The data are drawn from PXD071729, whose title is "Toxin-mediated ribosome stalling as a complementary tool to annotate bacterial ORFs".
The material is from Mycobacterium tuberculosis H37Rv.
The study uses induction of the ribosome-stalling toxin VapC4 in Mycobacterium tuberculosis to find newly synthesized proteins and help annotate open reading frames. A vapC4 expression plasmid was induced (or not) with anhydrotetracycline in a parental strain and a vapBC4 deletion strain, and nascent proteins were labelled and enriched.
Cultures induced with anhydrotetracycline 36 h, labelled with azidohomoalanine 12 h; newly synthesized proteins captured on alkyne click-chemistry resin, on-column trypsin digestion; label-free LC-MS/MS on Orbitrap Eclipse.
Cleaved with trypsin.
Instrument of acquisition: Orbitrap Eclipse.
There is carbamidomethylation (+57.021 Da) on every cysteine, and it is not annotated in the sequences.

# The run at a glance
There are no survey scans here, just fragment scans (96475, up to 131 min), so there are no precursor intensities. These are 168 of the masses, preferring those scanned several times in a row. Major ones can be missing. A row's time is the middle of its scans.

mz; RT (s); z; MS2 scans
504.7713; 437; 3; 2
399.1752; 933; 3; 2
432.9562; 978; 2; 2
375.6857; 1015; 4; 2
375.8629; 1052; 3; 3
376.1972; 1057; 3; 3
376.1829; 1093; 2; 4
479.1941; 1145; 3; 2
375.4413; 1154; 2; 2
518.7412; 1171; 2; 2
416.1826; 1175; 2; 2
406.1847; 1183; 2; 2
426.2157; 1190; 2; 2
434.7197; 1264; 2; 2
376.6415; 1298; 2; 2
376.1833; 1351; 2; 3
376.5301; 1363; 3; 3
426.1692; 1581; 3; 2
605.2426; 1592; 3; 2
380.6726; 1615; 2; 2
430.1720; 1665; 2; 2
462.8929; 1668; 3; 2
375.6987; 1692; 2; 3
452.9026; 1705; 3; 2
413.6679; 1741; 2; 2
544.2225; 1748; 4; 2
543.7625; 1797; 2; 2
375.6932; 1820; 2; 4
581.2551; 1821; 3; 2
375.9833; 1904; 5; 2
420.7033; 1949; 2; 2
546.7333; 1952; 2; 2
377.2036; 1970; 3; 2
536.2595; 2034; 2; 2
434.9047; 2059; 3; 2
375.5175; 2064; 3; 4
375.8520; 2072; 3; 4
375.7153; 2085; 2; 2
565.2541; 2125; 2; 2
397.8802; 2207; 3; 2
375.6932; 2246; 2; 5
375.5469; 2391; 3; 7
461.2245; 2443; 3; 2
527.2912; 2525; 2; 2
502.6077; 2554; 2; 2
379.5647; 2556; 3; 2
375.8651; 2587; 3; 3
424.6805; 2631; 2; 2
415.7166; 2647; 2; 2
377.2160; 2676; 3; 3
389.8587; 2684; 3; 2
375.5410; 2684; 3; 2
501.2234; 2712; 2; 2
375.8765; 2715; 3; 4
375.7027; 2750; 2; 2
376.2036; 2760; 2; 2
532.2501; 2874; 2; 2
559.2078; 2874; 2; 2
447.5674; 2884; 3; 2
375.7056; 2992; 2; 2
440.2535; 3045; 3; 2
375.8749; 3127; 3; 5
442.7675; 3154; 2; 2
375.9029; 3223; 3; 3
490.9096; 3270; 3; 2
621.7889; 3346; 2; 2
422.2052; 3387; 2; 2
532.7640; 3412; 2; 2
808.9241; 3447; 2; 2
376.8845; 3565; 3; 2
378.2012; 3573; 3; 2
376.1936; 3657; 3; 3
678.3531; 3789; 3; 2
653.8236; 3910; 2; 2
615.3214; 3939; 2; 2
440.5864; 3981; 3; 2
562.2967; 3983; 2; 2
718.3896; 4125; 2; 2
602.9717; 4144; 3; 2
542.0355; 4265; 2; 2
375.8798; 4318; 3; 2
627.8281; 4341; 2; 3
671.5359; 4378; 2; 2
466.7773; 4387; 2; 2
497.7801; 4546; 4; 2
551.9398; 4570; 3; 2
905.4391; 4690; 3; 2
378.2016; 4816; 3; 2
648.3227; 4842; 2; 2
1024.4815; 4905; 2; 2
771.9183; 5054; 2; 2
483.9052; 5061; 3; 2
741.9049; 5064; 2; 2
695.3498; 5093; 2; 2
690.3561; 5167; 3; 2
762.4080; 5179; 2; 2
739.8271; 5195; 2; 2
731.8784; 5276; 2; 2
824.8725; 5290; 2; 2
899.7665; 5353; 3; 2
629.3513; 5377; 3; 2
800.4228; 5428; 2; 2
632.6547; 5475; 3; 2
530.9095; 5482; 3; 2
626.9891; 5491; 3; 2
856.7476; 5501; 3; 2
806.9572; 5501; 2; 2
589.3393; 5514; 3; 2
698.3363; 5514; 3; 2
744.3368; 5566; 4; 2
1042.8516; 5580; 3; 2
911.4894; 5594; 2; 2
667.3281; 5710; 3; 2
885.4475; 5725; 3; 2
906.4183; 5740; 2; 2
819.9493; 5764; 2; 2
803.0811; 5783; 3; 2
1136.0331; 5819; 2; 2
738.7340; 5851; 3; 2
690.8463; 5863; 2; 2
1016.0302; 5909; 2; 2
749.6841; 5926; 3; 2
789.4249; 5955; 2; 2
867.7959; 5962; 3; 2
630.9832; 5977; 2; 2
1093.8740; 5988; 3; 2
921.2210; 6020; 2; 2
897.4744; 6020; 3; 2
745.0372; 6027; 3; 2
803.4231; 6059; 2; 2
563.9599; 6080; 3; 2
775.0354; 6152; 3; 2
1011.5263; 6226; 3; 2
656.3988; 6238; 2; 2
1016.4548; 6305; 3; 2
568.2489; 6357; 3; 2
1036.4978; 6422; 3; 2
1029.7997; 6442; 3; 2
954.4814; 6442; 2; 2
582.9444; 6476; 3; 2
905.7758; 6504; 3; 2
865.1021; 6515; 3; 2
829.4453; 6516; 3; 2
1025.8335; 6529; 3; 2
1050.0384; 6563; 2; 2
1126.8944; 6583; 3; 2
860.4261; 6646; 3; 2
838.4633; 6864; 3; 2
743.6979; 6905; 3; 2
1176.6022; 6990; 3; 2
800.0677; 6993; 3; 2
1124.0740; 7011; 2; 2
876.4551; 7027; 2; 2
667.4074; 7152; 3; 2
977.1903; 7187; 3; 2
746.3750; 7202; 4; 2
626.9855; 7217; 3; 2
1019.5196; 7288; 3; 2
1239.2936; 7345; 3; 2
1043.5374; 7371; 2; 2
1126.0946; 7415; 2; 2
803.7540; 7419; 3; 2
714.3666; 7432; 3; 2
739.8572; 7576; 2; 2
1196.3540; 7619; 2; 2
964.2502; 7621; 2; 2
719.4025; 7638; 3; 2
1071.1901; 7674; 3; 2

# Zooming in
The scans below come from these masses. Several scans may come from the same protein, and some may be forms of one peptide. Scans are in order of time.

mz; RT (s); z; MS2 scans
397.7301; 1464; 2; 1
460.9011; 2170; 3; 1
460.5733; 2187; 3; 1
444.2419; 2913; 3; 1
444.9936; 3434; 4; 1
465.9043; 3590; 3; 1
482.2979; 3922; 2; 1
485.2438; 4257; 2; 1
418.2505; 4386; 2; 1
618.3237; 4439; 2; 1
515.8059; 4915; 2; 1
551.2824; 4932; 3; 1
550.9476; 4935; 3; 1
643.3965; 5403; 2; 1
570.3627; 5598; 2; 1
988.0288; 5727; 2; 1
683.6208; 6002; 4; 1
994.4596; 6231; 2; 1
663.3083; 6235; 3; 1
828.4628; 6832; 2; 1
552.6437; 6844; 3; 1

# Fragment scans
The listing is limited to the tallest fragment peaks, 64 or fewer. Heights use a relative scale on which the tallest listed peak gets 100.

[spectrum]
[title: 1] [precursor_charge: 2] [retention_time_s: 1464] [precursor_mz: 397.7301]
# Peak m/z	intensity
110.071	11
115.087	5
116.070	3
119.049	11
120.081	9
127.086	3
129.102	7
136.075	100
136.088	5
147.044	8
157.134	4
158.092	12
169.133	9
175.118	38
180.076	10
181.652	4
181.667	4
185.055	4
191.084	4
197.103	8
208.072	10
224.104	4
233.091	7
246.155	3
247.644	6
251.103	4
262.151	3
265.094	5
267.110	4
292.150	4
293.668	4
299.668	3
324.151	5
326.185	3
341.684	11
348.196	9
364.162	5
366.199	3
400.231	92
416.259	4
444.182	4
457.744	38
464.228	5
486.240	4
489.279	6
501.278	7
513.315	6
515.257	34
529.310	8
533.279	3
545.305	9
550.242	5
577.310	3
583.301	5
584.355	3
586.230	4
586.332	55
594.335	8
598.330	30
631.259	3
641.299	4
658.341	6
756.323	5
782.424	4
Peptide: VPPSAPAR (firm, 98%)
Identified fragments: 158.092 (y1-NH3) | 169.133 (a2) | 175.118 (y1) | 246.155 (y2) | 299.668 (y6++) | 326.185 (y3-NH3) | 348.196 (y7++) | 501.278 (y5) | 598.330 (y6)

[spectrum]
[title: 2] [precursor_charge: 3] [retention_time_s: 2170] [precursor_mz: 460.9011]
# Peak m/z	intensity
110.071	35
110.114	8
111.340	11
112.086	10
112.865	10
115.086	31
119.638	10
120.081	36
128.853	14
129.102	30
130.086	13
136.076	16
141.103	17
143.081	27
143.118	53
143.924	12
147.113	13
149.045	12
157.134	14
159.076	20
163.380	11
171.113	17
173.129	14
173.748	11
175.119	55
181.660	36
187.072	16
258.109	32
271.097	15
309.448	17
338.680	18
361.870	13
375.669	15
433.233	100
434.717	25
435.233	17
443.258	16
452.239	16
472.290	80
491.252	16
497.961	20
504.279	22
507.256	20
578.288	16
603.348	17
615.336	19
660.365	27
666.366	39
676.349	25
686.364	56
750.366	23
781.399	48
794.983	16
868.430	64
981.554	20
Peptide: AAADALSN[Deamidated]GHPVTR (firm, 99%)
Identified fragments: 110.071 (immonium H) | 112.086 (immonium R-NH3) | 115.086 (a2) | 143.081 (b2) | 175.119 (y1) | 258.109 (int. AAD) | 434.717 (y8++) | 435.233 (int. HPVT) | 472.290 (y4) | 491.252 (y9++) | 666.366 (y6) | 781.399 (y7) | 868.430 (y8)

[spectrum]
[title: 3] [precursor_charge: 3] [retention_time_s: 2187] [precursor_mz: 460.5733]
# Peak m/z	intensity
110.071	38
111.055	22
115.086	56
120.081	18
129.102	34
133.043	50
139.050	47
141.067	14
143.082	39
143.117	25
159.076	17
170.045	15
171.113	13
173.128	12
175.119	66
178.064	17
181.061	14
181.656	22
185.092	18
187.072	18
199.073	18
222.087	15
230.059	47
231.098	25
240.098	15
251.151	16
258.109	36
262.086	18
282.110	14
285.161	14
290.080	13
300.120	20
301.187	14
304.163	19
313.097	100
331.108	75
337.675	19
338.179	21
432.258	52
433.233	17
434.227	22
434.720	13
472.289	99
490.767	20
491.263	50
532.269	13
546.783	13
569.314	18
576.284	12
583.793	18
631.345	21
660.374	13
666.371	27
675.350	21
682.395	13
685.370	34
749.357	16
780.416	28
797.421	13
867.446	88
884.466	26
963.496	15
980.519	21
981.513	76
Against scan 2, this peptide measures about 0.98 Da lighter. Recurring here: scan 2's b2, y1, y4 and y6. Moved by the same mass, divided by the ion's charge: that scan's y7 to 780.416, y8 to 867.446, y8++ to 434.227, y9++ to 490.767.
Peptide: AAADALSNGHPVTR (firm, 99%)
Identified fragments: 110.071 (immonium H) | 115.086 (a2) | 143.082 (b2) | 175.119 (y1) | 258.109 (int. AAD) | 434.227 (y8++) | 472.289 (y4) | 490.767 (y9++) | 583.793 (y11++) | 666.371 (y6) | 780.416 (y7) | 867.446 (y8) | 963.496 (y9-NH3) | 980.519 (y9)

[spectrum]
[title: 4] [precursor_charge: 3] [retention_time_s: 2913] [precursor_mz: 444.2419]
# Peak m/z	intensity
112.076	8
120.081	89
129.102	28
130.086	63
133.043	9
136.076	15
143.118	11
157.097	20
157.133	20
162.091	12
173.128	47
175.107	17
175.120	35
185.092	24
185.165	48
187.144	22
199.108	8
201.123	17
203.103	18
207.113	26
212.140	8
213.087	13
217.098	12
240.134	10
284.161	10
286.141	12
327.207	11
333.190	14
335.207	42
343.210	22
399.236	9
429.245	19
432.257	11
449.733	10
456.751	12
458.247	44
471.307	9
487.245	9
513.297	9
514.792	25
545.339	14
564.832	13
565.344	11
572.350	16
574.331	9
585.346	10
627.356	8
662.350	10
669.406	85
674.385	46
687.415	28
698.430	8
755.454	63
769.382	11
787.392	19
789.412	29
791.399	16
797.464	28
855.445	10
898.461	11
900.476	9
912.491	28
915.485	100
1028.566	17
Peptide: FSALDGAPTKPAR (firm, 99%)
Identified fragments: 120.081 (immonium F) | 175.120 (y1) | 207.113 (a2) | 217.098 (b2-H2O) | 286.141 (int. LDG) | 335.207 (y6++) | 343.210 (y3) | 399.236 (y8++) | 456.751 (y9++) | 471.307 (y4) | 513.297 (y10++) | 572.350 (y5) | 669.406 (y6) | 797.464 (y8) | 912.491 (y9)
Probable co-eluting peptide: TTVICGLRPGQK (3+, m/z 443.92): 203.103 (b2) | 429.245 (y4) | 585.346 (y5) | 698.430 (y6) | 755.454 (y7) | 915.485 (y8) | 1028.566 (y9)

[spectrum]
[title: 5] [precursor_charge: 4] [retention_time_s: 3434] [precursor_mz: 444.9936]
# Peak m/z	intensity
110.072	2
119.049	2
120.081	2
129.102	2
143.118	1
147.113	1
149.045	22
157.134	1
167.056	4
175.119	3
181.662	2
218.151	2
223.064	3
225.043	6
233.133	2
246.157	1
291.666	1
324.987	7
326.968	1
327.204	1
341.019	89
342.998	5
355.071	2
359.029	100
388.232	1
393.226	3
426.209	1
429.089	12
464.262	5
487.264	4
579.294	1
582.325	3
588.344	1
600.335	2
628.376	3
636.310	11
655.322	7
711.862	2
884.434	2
Peptide: VAALLPGRDPYHPSQR (good, 90%)
Identified fragments: 110.072 (immonium H) | 143.118 (a2) | 175.119 (y1) | 487.264 (y4) | 655.322 (y11++) | 711.862 (y12++) | 884.434 (y7)
Probable co-eluting peptide: KLEQTVGDAFAR (3+, m/z 445.57): 246.157 (y2) | 393.226 (y3) | 464.262 (y4) | 600.335 (b5) | 636.310 (y6)

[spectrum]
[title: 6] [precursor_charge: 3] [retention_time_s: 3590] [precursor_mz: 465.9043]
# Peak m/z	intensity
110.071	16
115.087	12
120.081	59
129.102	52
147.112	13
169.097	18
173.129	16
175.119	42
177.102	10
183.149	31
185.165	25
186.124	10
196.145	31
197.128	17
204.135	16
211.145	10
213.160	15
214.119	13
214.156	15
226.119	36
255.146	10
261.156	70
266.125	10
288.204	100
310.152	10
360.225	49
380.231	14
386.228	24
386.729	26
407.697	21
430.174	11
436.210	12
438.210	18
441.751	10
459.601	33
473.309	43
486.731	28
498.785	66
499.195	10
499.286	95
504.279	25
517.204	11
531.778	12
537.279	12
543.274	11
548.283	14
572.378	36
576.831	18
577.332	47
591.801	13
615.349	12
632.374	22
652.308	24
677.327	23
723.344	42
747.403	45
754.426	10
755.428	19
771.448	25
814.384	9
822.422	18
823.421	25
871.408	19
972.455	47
Peptide: VNPITGHEEFPR (firm, 99%)
Identified fragments: 110.071 (immonium H) | 120.081 (immonium F) | 175.119 (y1) | 186.124 (a2) | 214.119 (b2) | 255.146 (y2-NH3) | 407.697 (y6++) | 436.210 (y7++) | 486.731 (y8++) | 543.274 (y9++) | 548.283 (y4) | 591.801 (y10++) | 677.327 (y5) | 814.384 (y6) | 871.408 (y7) | 972.455 (y8)

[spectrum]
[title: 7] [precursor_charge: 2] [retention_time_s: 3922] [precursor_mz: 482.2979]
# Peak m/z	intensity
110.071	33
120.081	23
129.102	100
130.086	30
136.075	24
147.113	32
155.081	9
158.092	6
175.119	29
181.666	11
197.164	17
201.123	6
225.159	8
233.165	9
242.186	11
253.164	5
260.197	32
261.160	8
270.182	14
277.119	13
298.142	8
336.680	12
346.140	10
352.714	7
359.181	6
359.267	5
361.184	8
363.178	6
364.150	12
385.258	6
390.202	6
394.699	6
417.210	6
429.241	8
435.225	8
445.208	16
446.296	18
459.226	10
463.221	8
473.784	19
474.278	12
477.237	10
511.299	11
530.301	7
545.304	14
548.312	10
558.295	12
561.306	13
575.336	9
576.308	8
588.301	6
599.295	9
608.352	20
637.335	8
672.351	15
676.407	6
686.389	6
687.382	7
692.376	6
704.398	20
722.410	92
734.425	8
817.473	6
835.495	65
Peptide: KLFESVLK (firm, 99%)
Identified fragments: 120.081 (immonium F) | 129.102 (y1-H2O) | 130.086 (y1-NH3) | 147.113 (y1) | 225.159 (b2-NH3) | 242.186 (b2) | 260.197 (y2) | 346.140 (int. FES-H2O) | 359.267 (y3) | 364.150 (int. FES) | 390.202 (int. LFE) | 446.296 (y4) | 463.221 (int. FESV) | 473.784 (precursor-NH3++) | 477.237 (int. LFES) | 575.336 (y5) | 588.301 (b5-NH3) | 676.407 (a6) | 686.389 (b6-H2O) | 687.382 (b6-NH3) | 704.398 (b6) | 722.410 (y6) | 817.473 (b7) | 835.495 (y7)
Probable co-eluting peptide: IHYGQPGFAIADR (3+, m/z 482.25): 175.119 (y1) | 361.184 (y3) | 545.304 (y5) | 599.295 (b5) | 692.376 (y6)

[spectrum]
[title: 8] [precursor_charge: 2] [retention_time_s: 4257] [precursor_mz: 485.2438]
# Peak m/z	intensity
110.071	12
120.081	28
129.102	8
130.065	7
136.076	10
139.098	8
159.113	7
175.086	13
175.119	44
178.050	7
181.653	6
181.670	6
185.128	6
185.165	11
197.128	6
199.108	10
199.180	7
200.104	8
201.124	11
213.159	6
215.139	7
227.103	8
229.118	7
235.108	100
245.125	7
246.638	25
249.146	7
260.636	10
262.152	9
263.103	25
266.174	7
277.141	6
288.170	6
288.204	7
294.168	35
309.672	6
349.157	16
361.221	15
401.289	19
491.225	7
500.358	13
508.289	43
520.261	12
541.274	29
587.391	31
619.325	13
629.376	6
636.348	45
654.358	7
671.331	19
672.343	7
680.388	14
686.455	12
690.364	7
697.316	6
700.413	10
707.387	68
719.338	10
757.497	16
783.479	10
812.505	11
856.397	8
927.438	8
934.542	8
Peptide: DFAQFVSR (firm, 99%)
Identified fragments: 120.081 (immonium F) | 175.119 (y1) | 200.104 (int. AQ) | 235.108 (a2) | 245.125 (y2-NH3) | 262.152 (y2) | 263.103 (b2) | 309.672 (y5-H2O++) | 361.221 (y3) | 508.289 (y4) | 619.325 (y5-NH3) | 636.348 (y5) | 690.364 (y6-NH3) | 707.387 (y6)

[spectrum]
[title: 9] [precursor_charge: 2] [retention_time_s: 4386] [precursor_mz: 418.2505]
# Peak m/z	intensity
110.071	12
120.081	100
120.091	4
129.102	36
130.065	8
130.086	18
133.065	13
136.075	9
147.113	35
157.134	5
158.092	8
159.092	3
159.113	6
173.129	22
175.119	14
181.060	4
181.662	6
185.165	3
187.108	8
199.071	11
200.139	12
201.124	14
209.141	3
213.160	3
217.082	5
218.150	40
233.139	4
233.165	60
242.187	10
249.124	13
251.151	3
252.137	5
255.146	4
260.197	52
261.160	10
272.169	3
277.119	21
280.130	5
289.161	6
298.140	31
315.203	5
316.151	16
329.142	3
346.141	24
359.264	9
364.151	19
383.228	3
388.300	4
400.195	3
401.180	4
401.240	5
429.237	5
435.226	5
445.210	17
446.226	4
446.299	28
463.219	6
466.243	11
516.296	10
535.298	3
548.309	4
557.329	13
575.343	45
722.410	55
Against scan 7, the neutral mass is about 128.09 Da lighter. Shared peaks include that scan's y1, y2, y3, y4, y5 and y6.
Peptide: LFESVLK (firm, 99%)
Identified fragments: 120.081 (immonium F) | 129.102 (y1-H2O) | 130.086 (y1-NH3) | 147.113 (y1) | 159.113 (int. SV-CO) | 185.165 (int. VL-CO) | 187.108 (int. SV) | 199.071 (int. ES-H2O) | 213.160 (int. VL) | 217.082 (int. ES) | 233.165 (a2) | 242.187 (y2-H2O) | 249.124 (int. FE-CO) | 260.197 (y2) | 261.160 (b2) | 277.119 (int. FE) | 298.140 (int. ESV-H2O) | 316.151 (int. ESV) | 346.141 (int. FES-H2O) | 359.264 (y3) | 364.151 (int. FES) | 429.237 (int. ESVL) | 446.299 (y4) | 463.219 (int. FESV) | 557.329 (y5-H2O) | 575.343 (y5) | 722.410 (y6)

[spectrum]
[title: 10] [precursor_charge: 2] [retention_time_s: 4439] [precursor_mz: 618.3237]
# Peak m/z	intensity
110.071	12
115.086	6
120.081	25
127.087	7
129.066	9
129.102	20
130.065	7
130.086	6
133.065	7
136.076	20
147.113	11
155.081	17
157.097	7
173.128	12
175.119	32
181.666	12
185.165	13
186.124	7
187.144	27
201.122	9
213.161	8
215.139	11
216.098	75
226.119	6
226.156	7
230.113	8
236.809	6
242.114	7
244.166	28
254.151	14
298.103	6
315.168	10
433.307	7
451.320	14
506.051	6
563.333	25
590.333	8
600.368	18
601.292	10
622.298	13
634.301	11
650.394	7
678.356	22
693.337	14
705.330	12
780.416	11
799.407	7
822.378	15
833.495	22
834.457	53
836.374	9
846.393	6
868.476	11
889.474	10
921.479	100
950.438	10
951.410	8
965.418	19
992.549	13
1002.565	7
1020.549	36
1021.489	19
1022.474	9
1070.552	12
Peptide: TNVSGVDFQLR (firm, 99%)
Identified fragments: 120.081 (immonium F) | 175.119 (y1) | 216.098 (b2) | 315.168 (b3) | 563.333 (y4) | 678.356 (y5) | 921.479 (y8) | 1020.549 (y9)

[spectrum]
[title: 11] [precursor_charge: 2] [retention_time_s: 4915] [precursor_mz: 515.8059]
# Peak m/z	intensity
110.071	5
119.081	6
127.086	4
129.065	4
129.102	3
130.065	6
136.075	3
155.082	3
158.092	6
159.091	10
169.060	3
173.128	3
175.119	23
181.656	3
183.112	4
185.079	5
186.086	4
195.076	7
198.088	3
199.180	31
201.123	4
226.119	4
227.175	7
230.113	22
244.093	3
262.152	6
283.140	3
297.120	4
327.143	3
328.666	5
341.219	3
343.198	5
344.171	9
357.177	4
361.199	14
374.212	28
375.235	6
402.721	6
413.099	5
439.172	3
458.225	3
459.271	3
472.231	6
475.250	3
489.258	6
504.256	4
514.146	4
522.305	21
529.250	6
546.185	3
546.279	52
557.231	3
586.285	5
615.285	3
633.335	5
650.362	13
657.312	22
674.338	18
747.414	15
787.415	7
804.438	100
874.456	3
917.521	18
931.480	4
Peptide: ILGPQFLSR (firm, 99%)
Identified fragments: 127.086 (int. GP-CO) | 155.082 (int. GP) | 158.092 (y1-NH3) | 173.128 (int. LS-CO) | 175.119 (y1) | 183.112 (int. LS-H2O) | 199.180 (a2) | 201.123 (int. LS) | 226.119 (int. PQ) | 227.175 (b2) | 262.152 (y2) | 283.140 (int. GPQ) | 374.212 (y6++) | 375.235 (y3) | 402.721 (y7++) | 522.305 (y4) | 633.335 (y5-NH3) | 650.362 (y5) | 747.414 (y6) | 787.415 (y7-NH3) | 804.438 (y7) | 917.521 (y8)

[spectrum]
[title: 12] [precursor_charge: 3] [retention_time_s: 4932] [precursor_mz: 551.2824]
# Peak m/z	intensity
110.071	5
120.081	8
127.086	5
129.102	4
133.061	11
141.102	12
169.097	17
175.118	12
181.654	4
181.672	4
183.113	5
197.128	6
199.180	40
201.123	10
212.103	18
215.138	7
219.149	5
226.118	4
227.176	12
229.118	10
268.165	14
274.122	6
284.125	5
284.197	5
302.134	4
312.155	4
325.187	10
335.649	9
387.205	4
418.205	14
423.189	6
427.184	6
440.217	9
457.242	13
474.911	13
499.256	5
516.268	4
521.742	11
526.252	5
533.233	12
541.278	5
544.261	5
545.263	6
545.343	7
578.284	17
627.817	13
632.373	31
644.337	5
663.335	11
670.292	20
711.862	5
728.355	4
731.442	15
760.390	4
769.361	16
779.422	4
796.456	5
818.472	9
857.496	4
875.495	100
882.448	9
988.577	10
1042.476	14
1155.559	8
Peptide: IDPAVICLVHDGADR as its M+1 isotope (firm, 99%)
Identified fragments: 110.071 (immonium H) | 175.118 (y1) | 201.123 (a2) | 229.118 (b2) | 268.165 (int. PAV) | 284.125 (int. DPA) | 284.197 (int. AVI) | 335.649 (y6++) | 387.205 (int. ICL) | 418.205 (y4) | 474.911 (y13+++) | 521.742 (y9++) | 533.233 (y5) | 541.278 (int. PAVIC) | 578.284 (y10++) | 627.817 (y11++) | 663.335 (y12++) | 670.292 (y6) | 711.862 (y13++) | 769.361 (y7) | 882.448 (y8) | 1042.476 (y9) | 1155.559 (y10)

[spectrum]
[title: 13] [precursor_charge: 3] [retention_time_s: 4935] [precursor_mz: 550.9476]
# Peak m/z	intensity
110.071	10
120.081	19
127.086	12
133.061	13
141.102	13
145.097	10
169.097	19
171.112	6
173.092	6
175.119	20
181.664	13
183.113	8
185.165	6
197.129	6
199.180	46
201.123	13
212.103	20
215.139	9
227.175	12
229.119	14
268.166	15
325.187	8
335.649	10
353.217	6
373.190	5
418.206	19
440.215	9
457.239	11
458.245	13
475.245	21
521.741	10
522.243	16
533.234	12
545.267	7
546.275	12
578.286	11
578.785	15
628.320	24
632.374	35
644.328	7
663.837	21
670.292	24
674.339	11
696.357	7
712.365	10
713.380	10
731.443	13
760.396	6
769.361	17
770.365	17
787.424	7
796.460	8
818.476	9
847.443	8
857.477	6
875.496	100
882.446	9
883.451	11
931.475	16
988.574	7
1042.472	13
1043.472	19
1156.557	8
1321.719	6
Peptide: IDPAVICLVHDGADR (firm, 99%)
Identified fragments: 110.071 (immonium H) | 175.119 (y1) | 201.123 (a2) | 229.119 (b2) | 268.166 (int. PAV) | 335.649 (y6++) | 373.190 (int. VIC) | 418.206 (y4) | 521.741 (y9++) | 533.234 (y5) | 578.286 (y10++) | 578.785 (y10++ M+1) | 670.292 (y6) | 769.361 (y7) | 882.446 (y8) | 1042.472 (y9)
Probable co-eluting peptide: LLGSVSSGLLR (2+, m/z 551.34): 227.175 (b2) | 632.374 (y6) | 731.443 (y7) | 818.476 (y8) | 875.496 (y9)

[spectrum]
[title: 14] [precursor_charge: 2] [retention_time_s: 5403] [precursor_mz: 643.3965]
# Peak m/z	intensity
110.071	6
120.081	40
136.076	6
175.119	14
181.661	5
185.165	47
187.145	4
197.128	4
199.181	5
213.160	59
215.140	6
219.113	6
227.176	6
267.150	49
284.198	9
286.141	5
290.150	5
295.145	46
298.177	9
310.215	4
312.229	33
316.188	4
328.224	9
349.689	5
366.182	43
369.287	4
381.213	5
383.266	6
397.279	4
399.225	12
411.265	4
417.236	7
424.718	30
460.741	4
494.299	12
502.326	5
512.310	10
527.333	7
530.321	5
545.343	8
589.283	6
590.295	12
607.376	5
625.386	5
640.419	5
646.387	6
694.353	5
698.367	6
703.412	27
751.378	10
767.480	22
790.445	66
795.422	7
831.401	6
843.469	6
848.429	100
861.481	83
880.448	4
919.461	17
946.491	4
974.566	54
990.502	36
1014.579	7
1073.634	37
Peptide: LVVLASGTGSLLR (firm, 99%)
Identified fragments: 175.119 (y1) | 185.165 (a2) | 199.181 (int. LL-CO) | 213.160 (b2) | 227.176 (int. LL) | 284.198 (int. VLA) | 312.229 (b3) | 383.266 (int. VVLA) | 527.333 (y5-H2O) | 545.343 (y5) | 646.387 (y6) | 703.412 (y7) | 790.445 (y8) | 843.469 (y9-H2O) | 861.481 (y9) | 974.566 (y10) | 1073.634 (y11)

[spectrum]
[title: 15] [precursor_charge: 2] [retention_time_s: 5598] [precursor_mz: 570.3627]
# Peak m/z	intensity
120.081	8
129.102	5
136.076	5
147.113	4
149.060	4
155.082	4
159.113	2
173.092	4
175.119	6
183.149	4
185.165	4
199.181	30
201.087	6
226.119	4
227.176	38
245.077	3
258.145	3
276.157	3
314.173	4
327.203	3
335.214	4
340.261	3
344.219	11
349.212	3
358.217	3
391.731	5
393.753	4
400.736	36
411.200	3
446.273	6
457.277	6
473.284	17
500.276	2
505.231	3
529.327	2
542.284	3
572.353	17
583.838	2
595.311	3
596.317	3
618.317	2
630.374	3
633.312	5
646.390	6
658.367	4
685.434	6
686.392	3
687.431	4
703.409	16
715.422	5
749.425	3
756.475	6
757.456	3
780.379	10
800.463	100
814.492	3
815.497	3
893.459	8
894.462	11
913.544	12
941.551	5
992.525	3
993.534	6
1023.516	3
Peptide: LLLPGSISIAR (firm, 99%)
Identified fragments: 155.082 (int. PG) | 175.119 (y1) | 199.181 (a2) | 227.176 (b2) | 258.145 (int. GSI) | 340.261 (b3) | 391.731 (y8-H2O++) | 400.736 (y8++) | 446.273 (y4) | 457.277 (y9++) | 646.390 (y6) | 703.409 (y7) | 800.463 (y8) | 913.544 (y9)
Probable co-eluting peptide: RKPFSVVLFDEIEK (3+, m/z 569.65): 147.113 (y1) | 276.157 (y2) | 529.327 (b4) | 633.312 (y5) | 715.422 (b6) | 780.379 (y6) | 814.492 (b7) | 893.459 (y7) | 992.525 (y8)

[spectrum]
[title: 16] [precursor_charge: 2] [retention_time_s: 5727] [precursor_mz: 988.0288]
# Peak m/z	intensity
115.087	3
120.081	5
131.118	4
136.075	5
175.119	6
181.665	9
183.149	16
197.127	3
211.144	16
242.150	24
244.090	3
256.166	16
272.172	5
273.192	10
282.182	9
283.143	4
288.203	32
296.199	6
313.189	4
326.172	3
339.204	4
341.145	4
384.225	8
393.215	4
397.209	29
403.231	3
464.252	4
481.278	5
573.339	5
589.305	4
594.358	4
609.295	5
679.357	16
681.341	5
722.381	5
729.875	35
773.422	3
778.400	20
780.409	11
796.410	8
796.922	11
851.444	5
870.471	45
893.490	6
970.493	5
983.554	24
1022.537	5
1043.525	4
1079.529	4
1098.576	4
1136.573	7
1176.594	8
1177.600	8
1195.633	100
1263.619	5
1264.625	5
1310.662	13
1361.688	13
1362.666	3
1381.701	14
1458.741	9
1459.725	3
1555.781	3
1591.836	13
Peptide: AALQPIADPDIPAEAVDLR (firm, 99%)
Identified fragments: 115.087 (a2) | 175.119 (y1) | 183.149 (int. PI-CO) | 211.144 (int. PI) | 242.150 (int. LQ) | 256.166 (b3) | 282.182 (int. PIA) | 288.203 (y2) | 313.189 (int. ALQ) | 326.172 (int. PDI) | 339.204 (int. LQP) | 384.225 (b4) | 397.209 (int. PIAD) | 403.231 (y3) | 464.252 (b5-NH3) | 481.278 (b5) | 573.339 (y5) | 594.358 (b6) | 773.422 (y7) | 851.444 (y16-H2O++) | 870.471 (y8) | 983.554 (y9) | 1098.576 (y10) | 1195.633 (y11) | 1310.662 (y12) | 1381.701 (y13) | 1591.836 (y15)
Probable co-eluting peptide: FYQASSSEM[Oxidation]FGASPPPQNELTPFYPR (3+, m/z 988.79): 272.172 (y2) | 679.357 (y5) | 780.409 (y6) | 893.490 (y7) | 1022.537 (y8) | 1136.573 (y9) | 1361.688 (y11) | 1458.741 (y12)

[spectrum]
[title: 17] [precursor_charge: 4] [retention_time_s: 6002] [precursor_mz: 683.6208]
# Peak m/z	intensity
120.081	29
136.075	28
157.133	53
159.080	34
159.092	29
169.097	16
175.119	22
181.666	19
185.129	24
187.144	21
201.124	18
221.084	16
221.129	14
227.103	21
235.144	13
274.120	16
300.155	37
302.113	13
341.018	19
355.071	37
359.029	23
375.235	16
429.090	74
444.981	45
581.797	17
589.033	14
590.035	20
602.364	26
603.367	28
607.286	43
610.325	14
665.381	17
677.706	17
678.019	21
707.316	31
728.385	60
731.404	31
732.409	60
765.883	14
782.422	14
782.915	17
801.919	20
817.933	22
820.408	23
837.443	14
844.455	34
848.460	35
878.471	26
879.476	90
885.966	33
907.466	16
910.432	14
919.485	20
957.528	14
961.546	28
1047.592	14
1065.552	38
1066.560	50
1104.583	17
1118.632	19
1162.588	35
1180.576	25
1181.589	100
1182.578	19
Peptide: TLNTHPALLPAFPGTHGVADALAYGVK (tentative, 60%)
Identified fragments: 120.081 (immonium F) | 136.075 (immonium Y) | 187.144 (a2) | 728.385 (y15++) | 801.919 (y16++) | 837.443 (y17++) | 848.460 (b8) | 885.966 (y18++) | 961.546 (b9)
Probable co-eluting peptide: ALDWFEVQSIR (2+, m/z 682.35): 175.119 (y1) | 185.129 (b2) | 300.155 (b3) | 375.235 (y3) | 602.364 (y5) | 731.404 (y6) | 878.471 (y7)

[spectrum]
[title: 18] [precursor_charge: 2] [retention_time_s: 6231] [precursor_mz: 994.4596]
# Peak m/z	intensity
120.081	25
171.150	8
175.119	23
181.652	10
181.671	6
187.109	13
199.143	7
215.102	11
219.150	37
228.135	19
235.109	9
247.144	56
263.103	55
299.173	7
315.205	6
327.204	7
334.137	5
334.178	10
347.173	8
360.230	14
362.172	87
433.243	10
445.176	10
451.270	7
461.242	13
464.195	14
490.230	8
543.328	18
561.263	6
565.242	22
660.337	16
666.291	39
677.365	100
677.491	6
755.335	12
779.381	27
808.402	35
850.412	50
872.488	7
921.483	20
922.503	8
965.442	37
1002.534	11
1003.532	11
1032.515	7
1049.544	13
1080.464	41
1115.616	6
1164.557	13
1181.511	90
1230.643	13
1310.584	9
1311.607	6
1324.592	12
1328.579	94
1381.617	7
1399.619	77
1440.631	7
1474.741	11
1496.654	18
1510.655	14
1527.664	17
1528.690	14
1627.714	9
Peptide: FDVVQAFTDDALTTCER (firm, 99%)
Identified fragments: 120.081 (immonium F) | 171.150 (int. VV-CO) | 175.119 (y1) | 187.109 (int. DV-CO) | 199.143 (int. VV) | 215.102 (int. DV) | 228.135 (int. VQ) | 235.109 (a2) | 263.103 (b2) | 299.173 (int. VQA) | 327.204 (int. VVQ) | 334.178 (a3) | 347.173 (int. QAF) | 362.172 (b3) | 433.243 (a4) | 461.242 (b4) | 464.195 (y3) | 565.242 (y4) | 660.337 (b6) | 666.291 (y5) | 755.335 (y13-H2O++) | 779.381 (y6) | 850.412 (y7) | 965.442 (y8) | 1080.464 (y9) | 1181.511 (y10) | 1310.584 (y11-H2O) | 1328.579 (y11) | 1381.617 (y12-H2O) | 1399.619 (y12) | 1510.655 (y13-NH3) | 1527.664 (y13)

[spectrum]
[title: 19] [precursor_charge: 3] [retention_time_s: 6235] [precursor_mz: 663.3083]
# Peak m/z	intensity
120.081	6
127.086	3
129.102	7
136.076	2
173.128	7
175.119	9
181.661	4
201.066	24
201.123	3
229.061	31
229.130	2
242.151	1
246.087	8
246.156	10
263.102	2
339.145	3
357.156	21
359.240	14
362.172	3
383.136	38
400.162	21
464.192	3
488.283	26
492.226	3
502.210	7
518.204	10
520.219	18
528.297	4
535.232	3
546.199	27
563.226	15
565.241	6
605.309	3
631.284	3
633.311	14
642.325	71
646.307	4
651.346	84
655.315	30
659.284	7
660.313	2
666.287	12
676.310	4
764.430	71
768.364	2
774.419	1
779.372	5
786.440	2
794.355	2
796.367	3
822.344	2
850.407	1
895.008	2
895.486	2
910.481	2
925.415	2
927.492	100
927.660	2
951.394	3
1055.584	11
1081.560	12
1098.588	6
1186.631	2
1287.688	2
The same neutral mass as scan 18, in a different charge state and at about the same time. The peaks in common include that scan's b2, b3, y1, y3, y4, y5, y6 and y7.
Peptide: FDVVQAFTDDALTTCER (good, 90%)
Identified fragments: 120.081 (immonium F) | 175.119 (y1) | 263.102 (b2) | 362.172 (b3) | 464.192 (y3) | 565.241 (y4) | 642.325 (b6-H2O) | 666.287 (y5) | 779.372 (y6) | 850.407 (y7)

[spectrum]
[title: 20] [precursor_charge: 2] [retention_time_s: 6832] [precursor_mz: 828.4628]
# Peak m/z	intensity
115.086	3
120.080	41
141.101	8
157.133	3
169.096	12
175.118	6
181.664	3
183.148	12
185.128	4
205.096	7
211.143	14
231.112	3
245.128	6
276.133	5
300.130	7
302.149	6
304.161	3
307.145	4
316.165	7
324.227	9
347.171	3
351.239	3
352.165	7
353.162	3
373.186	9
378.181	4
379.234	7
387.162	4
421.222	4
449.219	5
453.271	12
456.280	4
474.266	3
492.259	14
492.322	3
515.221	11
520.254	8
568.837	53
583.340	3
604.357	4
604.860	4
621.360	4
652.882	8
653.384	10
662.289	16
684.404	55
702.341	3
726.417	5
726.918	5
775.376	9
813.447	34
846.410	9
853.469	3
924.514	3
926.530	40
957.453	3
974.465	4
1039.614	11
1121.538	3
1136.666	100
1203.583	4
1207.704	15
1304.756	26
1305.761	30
Peptide: FGFPAPLLEPLAVER (firm, 99%)
Identified fragments: 120.080 (immonium F) | 141.101 (int. PA-CO) | 169.096 (int. PA) | 175.118 (y1) | 183.148 (int. PL-CO) | 205.096 (b2) | 211.143 (int. PL) | 245.128 (int. FP) | 302.149 (int. GFP) | 304.161 (y2) | 316.165 (int. FPA) | 324.227 (int. PLL) | 352.165 (b3) | 373.186 (int. GFPA) | 379.234 (int. PAPL) | 421.222 (a4) | 449.219 (b4) | 453.271 (int. PLLE) | 474.266 (y4) | 492.259 (a5) | 520.254 (b5) | 568.837 (y10++) | 604.357 (y11++) | 604.860 (y11++ M+1) | 621.360 (int. PAPLLE) | 652.882 (y12++) | 653.384 (y12++ M+1) | 684.404 (y6) | 726.417 (y13++) | 726.918 (y13++ M+1) | 813.447 (y7) | 926.530 (y8) | 1039.614 (y9) | 1136.666 (y10) | 1207.704 (y11) | 1304.756 (y12) | 1305.761 (y12 M+1)
Probable co-eluting peptide: LAEGLVQAAALMEGHEADSQTAFQALFGASHGS (4+, m/z 829.40): 185.128 (b2) | 300.130 (y3) | 387.162 (y4) | 515.221 (y6) | 662.289 (y7) | 775.376 (y8) | 846.410 (y9) | 924.514 (b10) | 974.465 (y10) | 1121.538 (y11)

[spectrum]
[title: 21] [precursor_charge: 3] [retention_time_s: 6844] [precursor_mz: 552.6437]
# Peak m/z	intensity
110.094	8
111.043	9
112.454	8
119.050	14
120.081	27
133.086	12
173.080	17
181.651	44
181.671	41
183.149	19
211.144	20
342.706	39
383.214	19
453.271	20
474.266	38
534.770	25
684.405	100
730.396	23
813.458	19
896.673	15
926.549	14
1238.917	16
The same neutral mass as scan 20, in a different charge state and at about the same time. Recurring here: that scan's y4, y6, y7 and y8.
Peptide: FGFPAPLLEPLAVER (good, 90%)
Identified fragments: 120.081 (immonium F) | 183.149 (int. PL-CO) | 211.144 (int. PL) | 342.706 (y6++) | 453.271 (int. PLLE) | 474.266 (y4) | 684.405 (y6) | 730.396 (b7) | 813.458 (y7) | 926.549 (y8)

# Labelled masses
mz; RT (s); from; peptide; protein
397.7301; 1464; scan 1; VPPSAPAR; purN
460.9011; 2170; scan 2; AAADALSN[Deamidated]GHPVTR; plsB
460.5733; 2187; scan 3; AAADALSNGHPVTR; plsB
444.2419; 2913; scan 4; FSALDGAPTKPAR; nudC
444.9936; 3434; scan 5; VAALLPGRDPYHPSQR; plsB
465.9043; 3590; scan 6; VNPITGHEEFPR; nudC
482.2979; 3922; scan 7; KLFESVLK; Rv1106c
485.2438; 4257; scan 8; DFAQFVSR; plsB
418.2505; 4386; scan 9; LFESVLK; Rv1106c
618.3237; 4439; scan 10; TNVSGVDFQLR; nudC
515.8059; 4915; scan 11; ILGPQFLSR; purN
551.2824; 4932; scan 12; IDPAVICLVHDGADR as its M+1 isotope; nudC
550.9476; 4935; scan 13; IDPAVICLVHDGADR; nudC
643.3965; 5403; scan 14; LVVLASGTGSLLR; purN
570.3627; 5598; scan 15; LLLPGSISIAR; nudC
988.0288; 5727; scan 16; AALQPIADPDIPAEAVDLR; nudC
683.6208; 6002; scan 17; TLNTHPALLPAFPGTHGVADALAYGVK (uncertain); purN, if the peptide is right
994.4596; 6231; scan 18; FDVVQAFTDDALTTCER; Conserved serine rich protein (O05574)
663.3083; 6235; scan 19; FDVVQAFTDDALTTCER; Conserved serine rich protein (O05574)
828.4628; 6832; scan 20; FGFPAPLLEPLAVER; Rv1106c
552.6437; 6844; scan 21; FGFPAPLLEPLAVER; Rv1106c

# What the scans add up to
- Scans 1, 11 and 14: 3 peptides of Phosphoribosylglycinamide formyltransferase (purN, P9WHM5). These scans cover residues 7-27 and 101-109 of its 215 residues. Scan 17 may belong here too.
- Scans 2, 3, 5 and 8: 3 peptides of Glycerol-3-phosphate acyltransferase (plsB, P9WI61). These scans cover residues 105-120, 161-168 and 542-555 of its 789 residues.
- Scans 4, 6, 10, 12, 13, 15 and 16: 6 peptides of NAD-capped RNA hydrolase NudC (nudC, P9WIX5). These scans cover residues 2-12, 93-111, 140-152, 158-184 and 293-303 of its 313 residues.
- Scans 7, 9, 20 and 21: 3 peptides of 3 beta-hydroxysteroid dehydrogenase/Delta 5-->4-isomerase (Rv1106c, P9WQP7). These scans cover residues 199-206 and 299-313 of its 370 residues.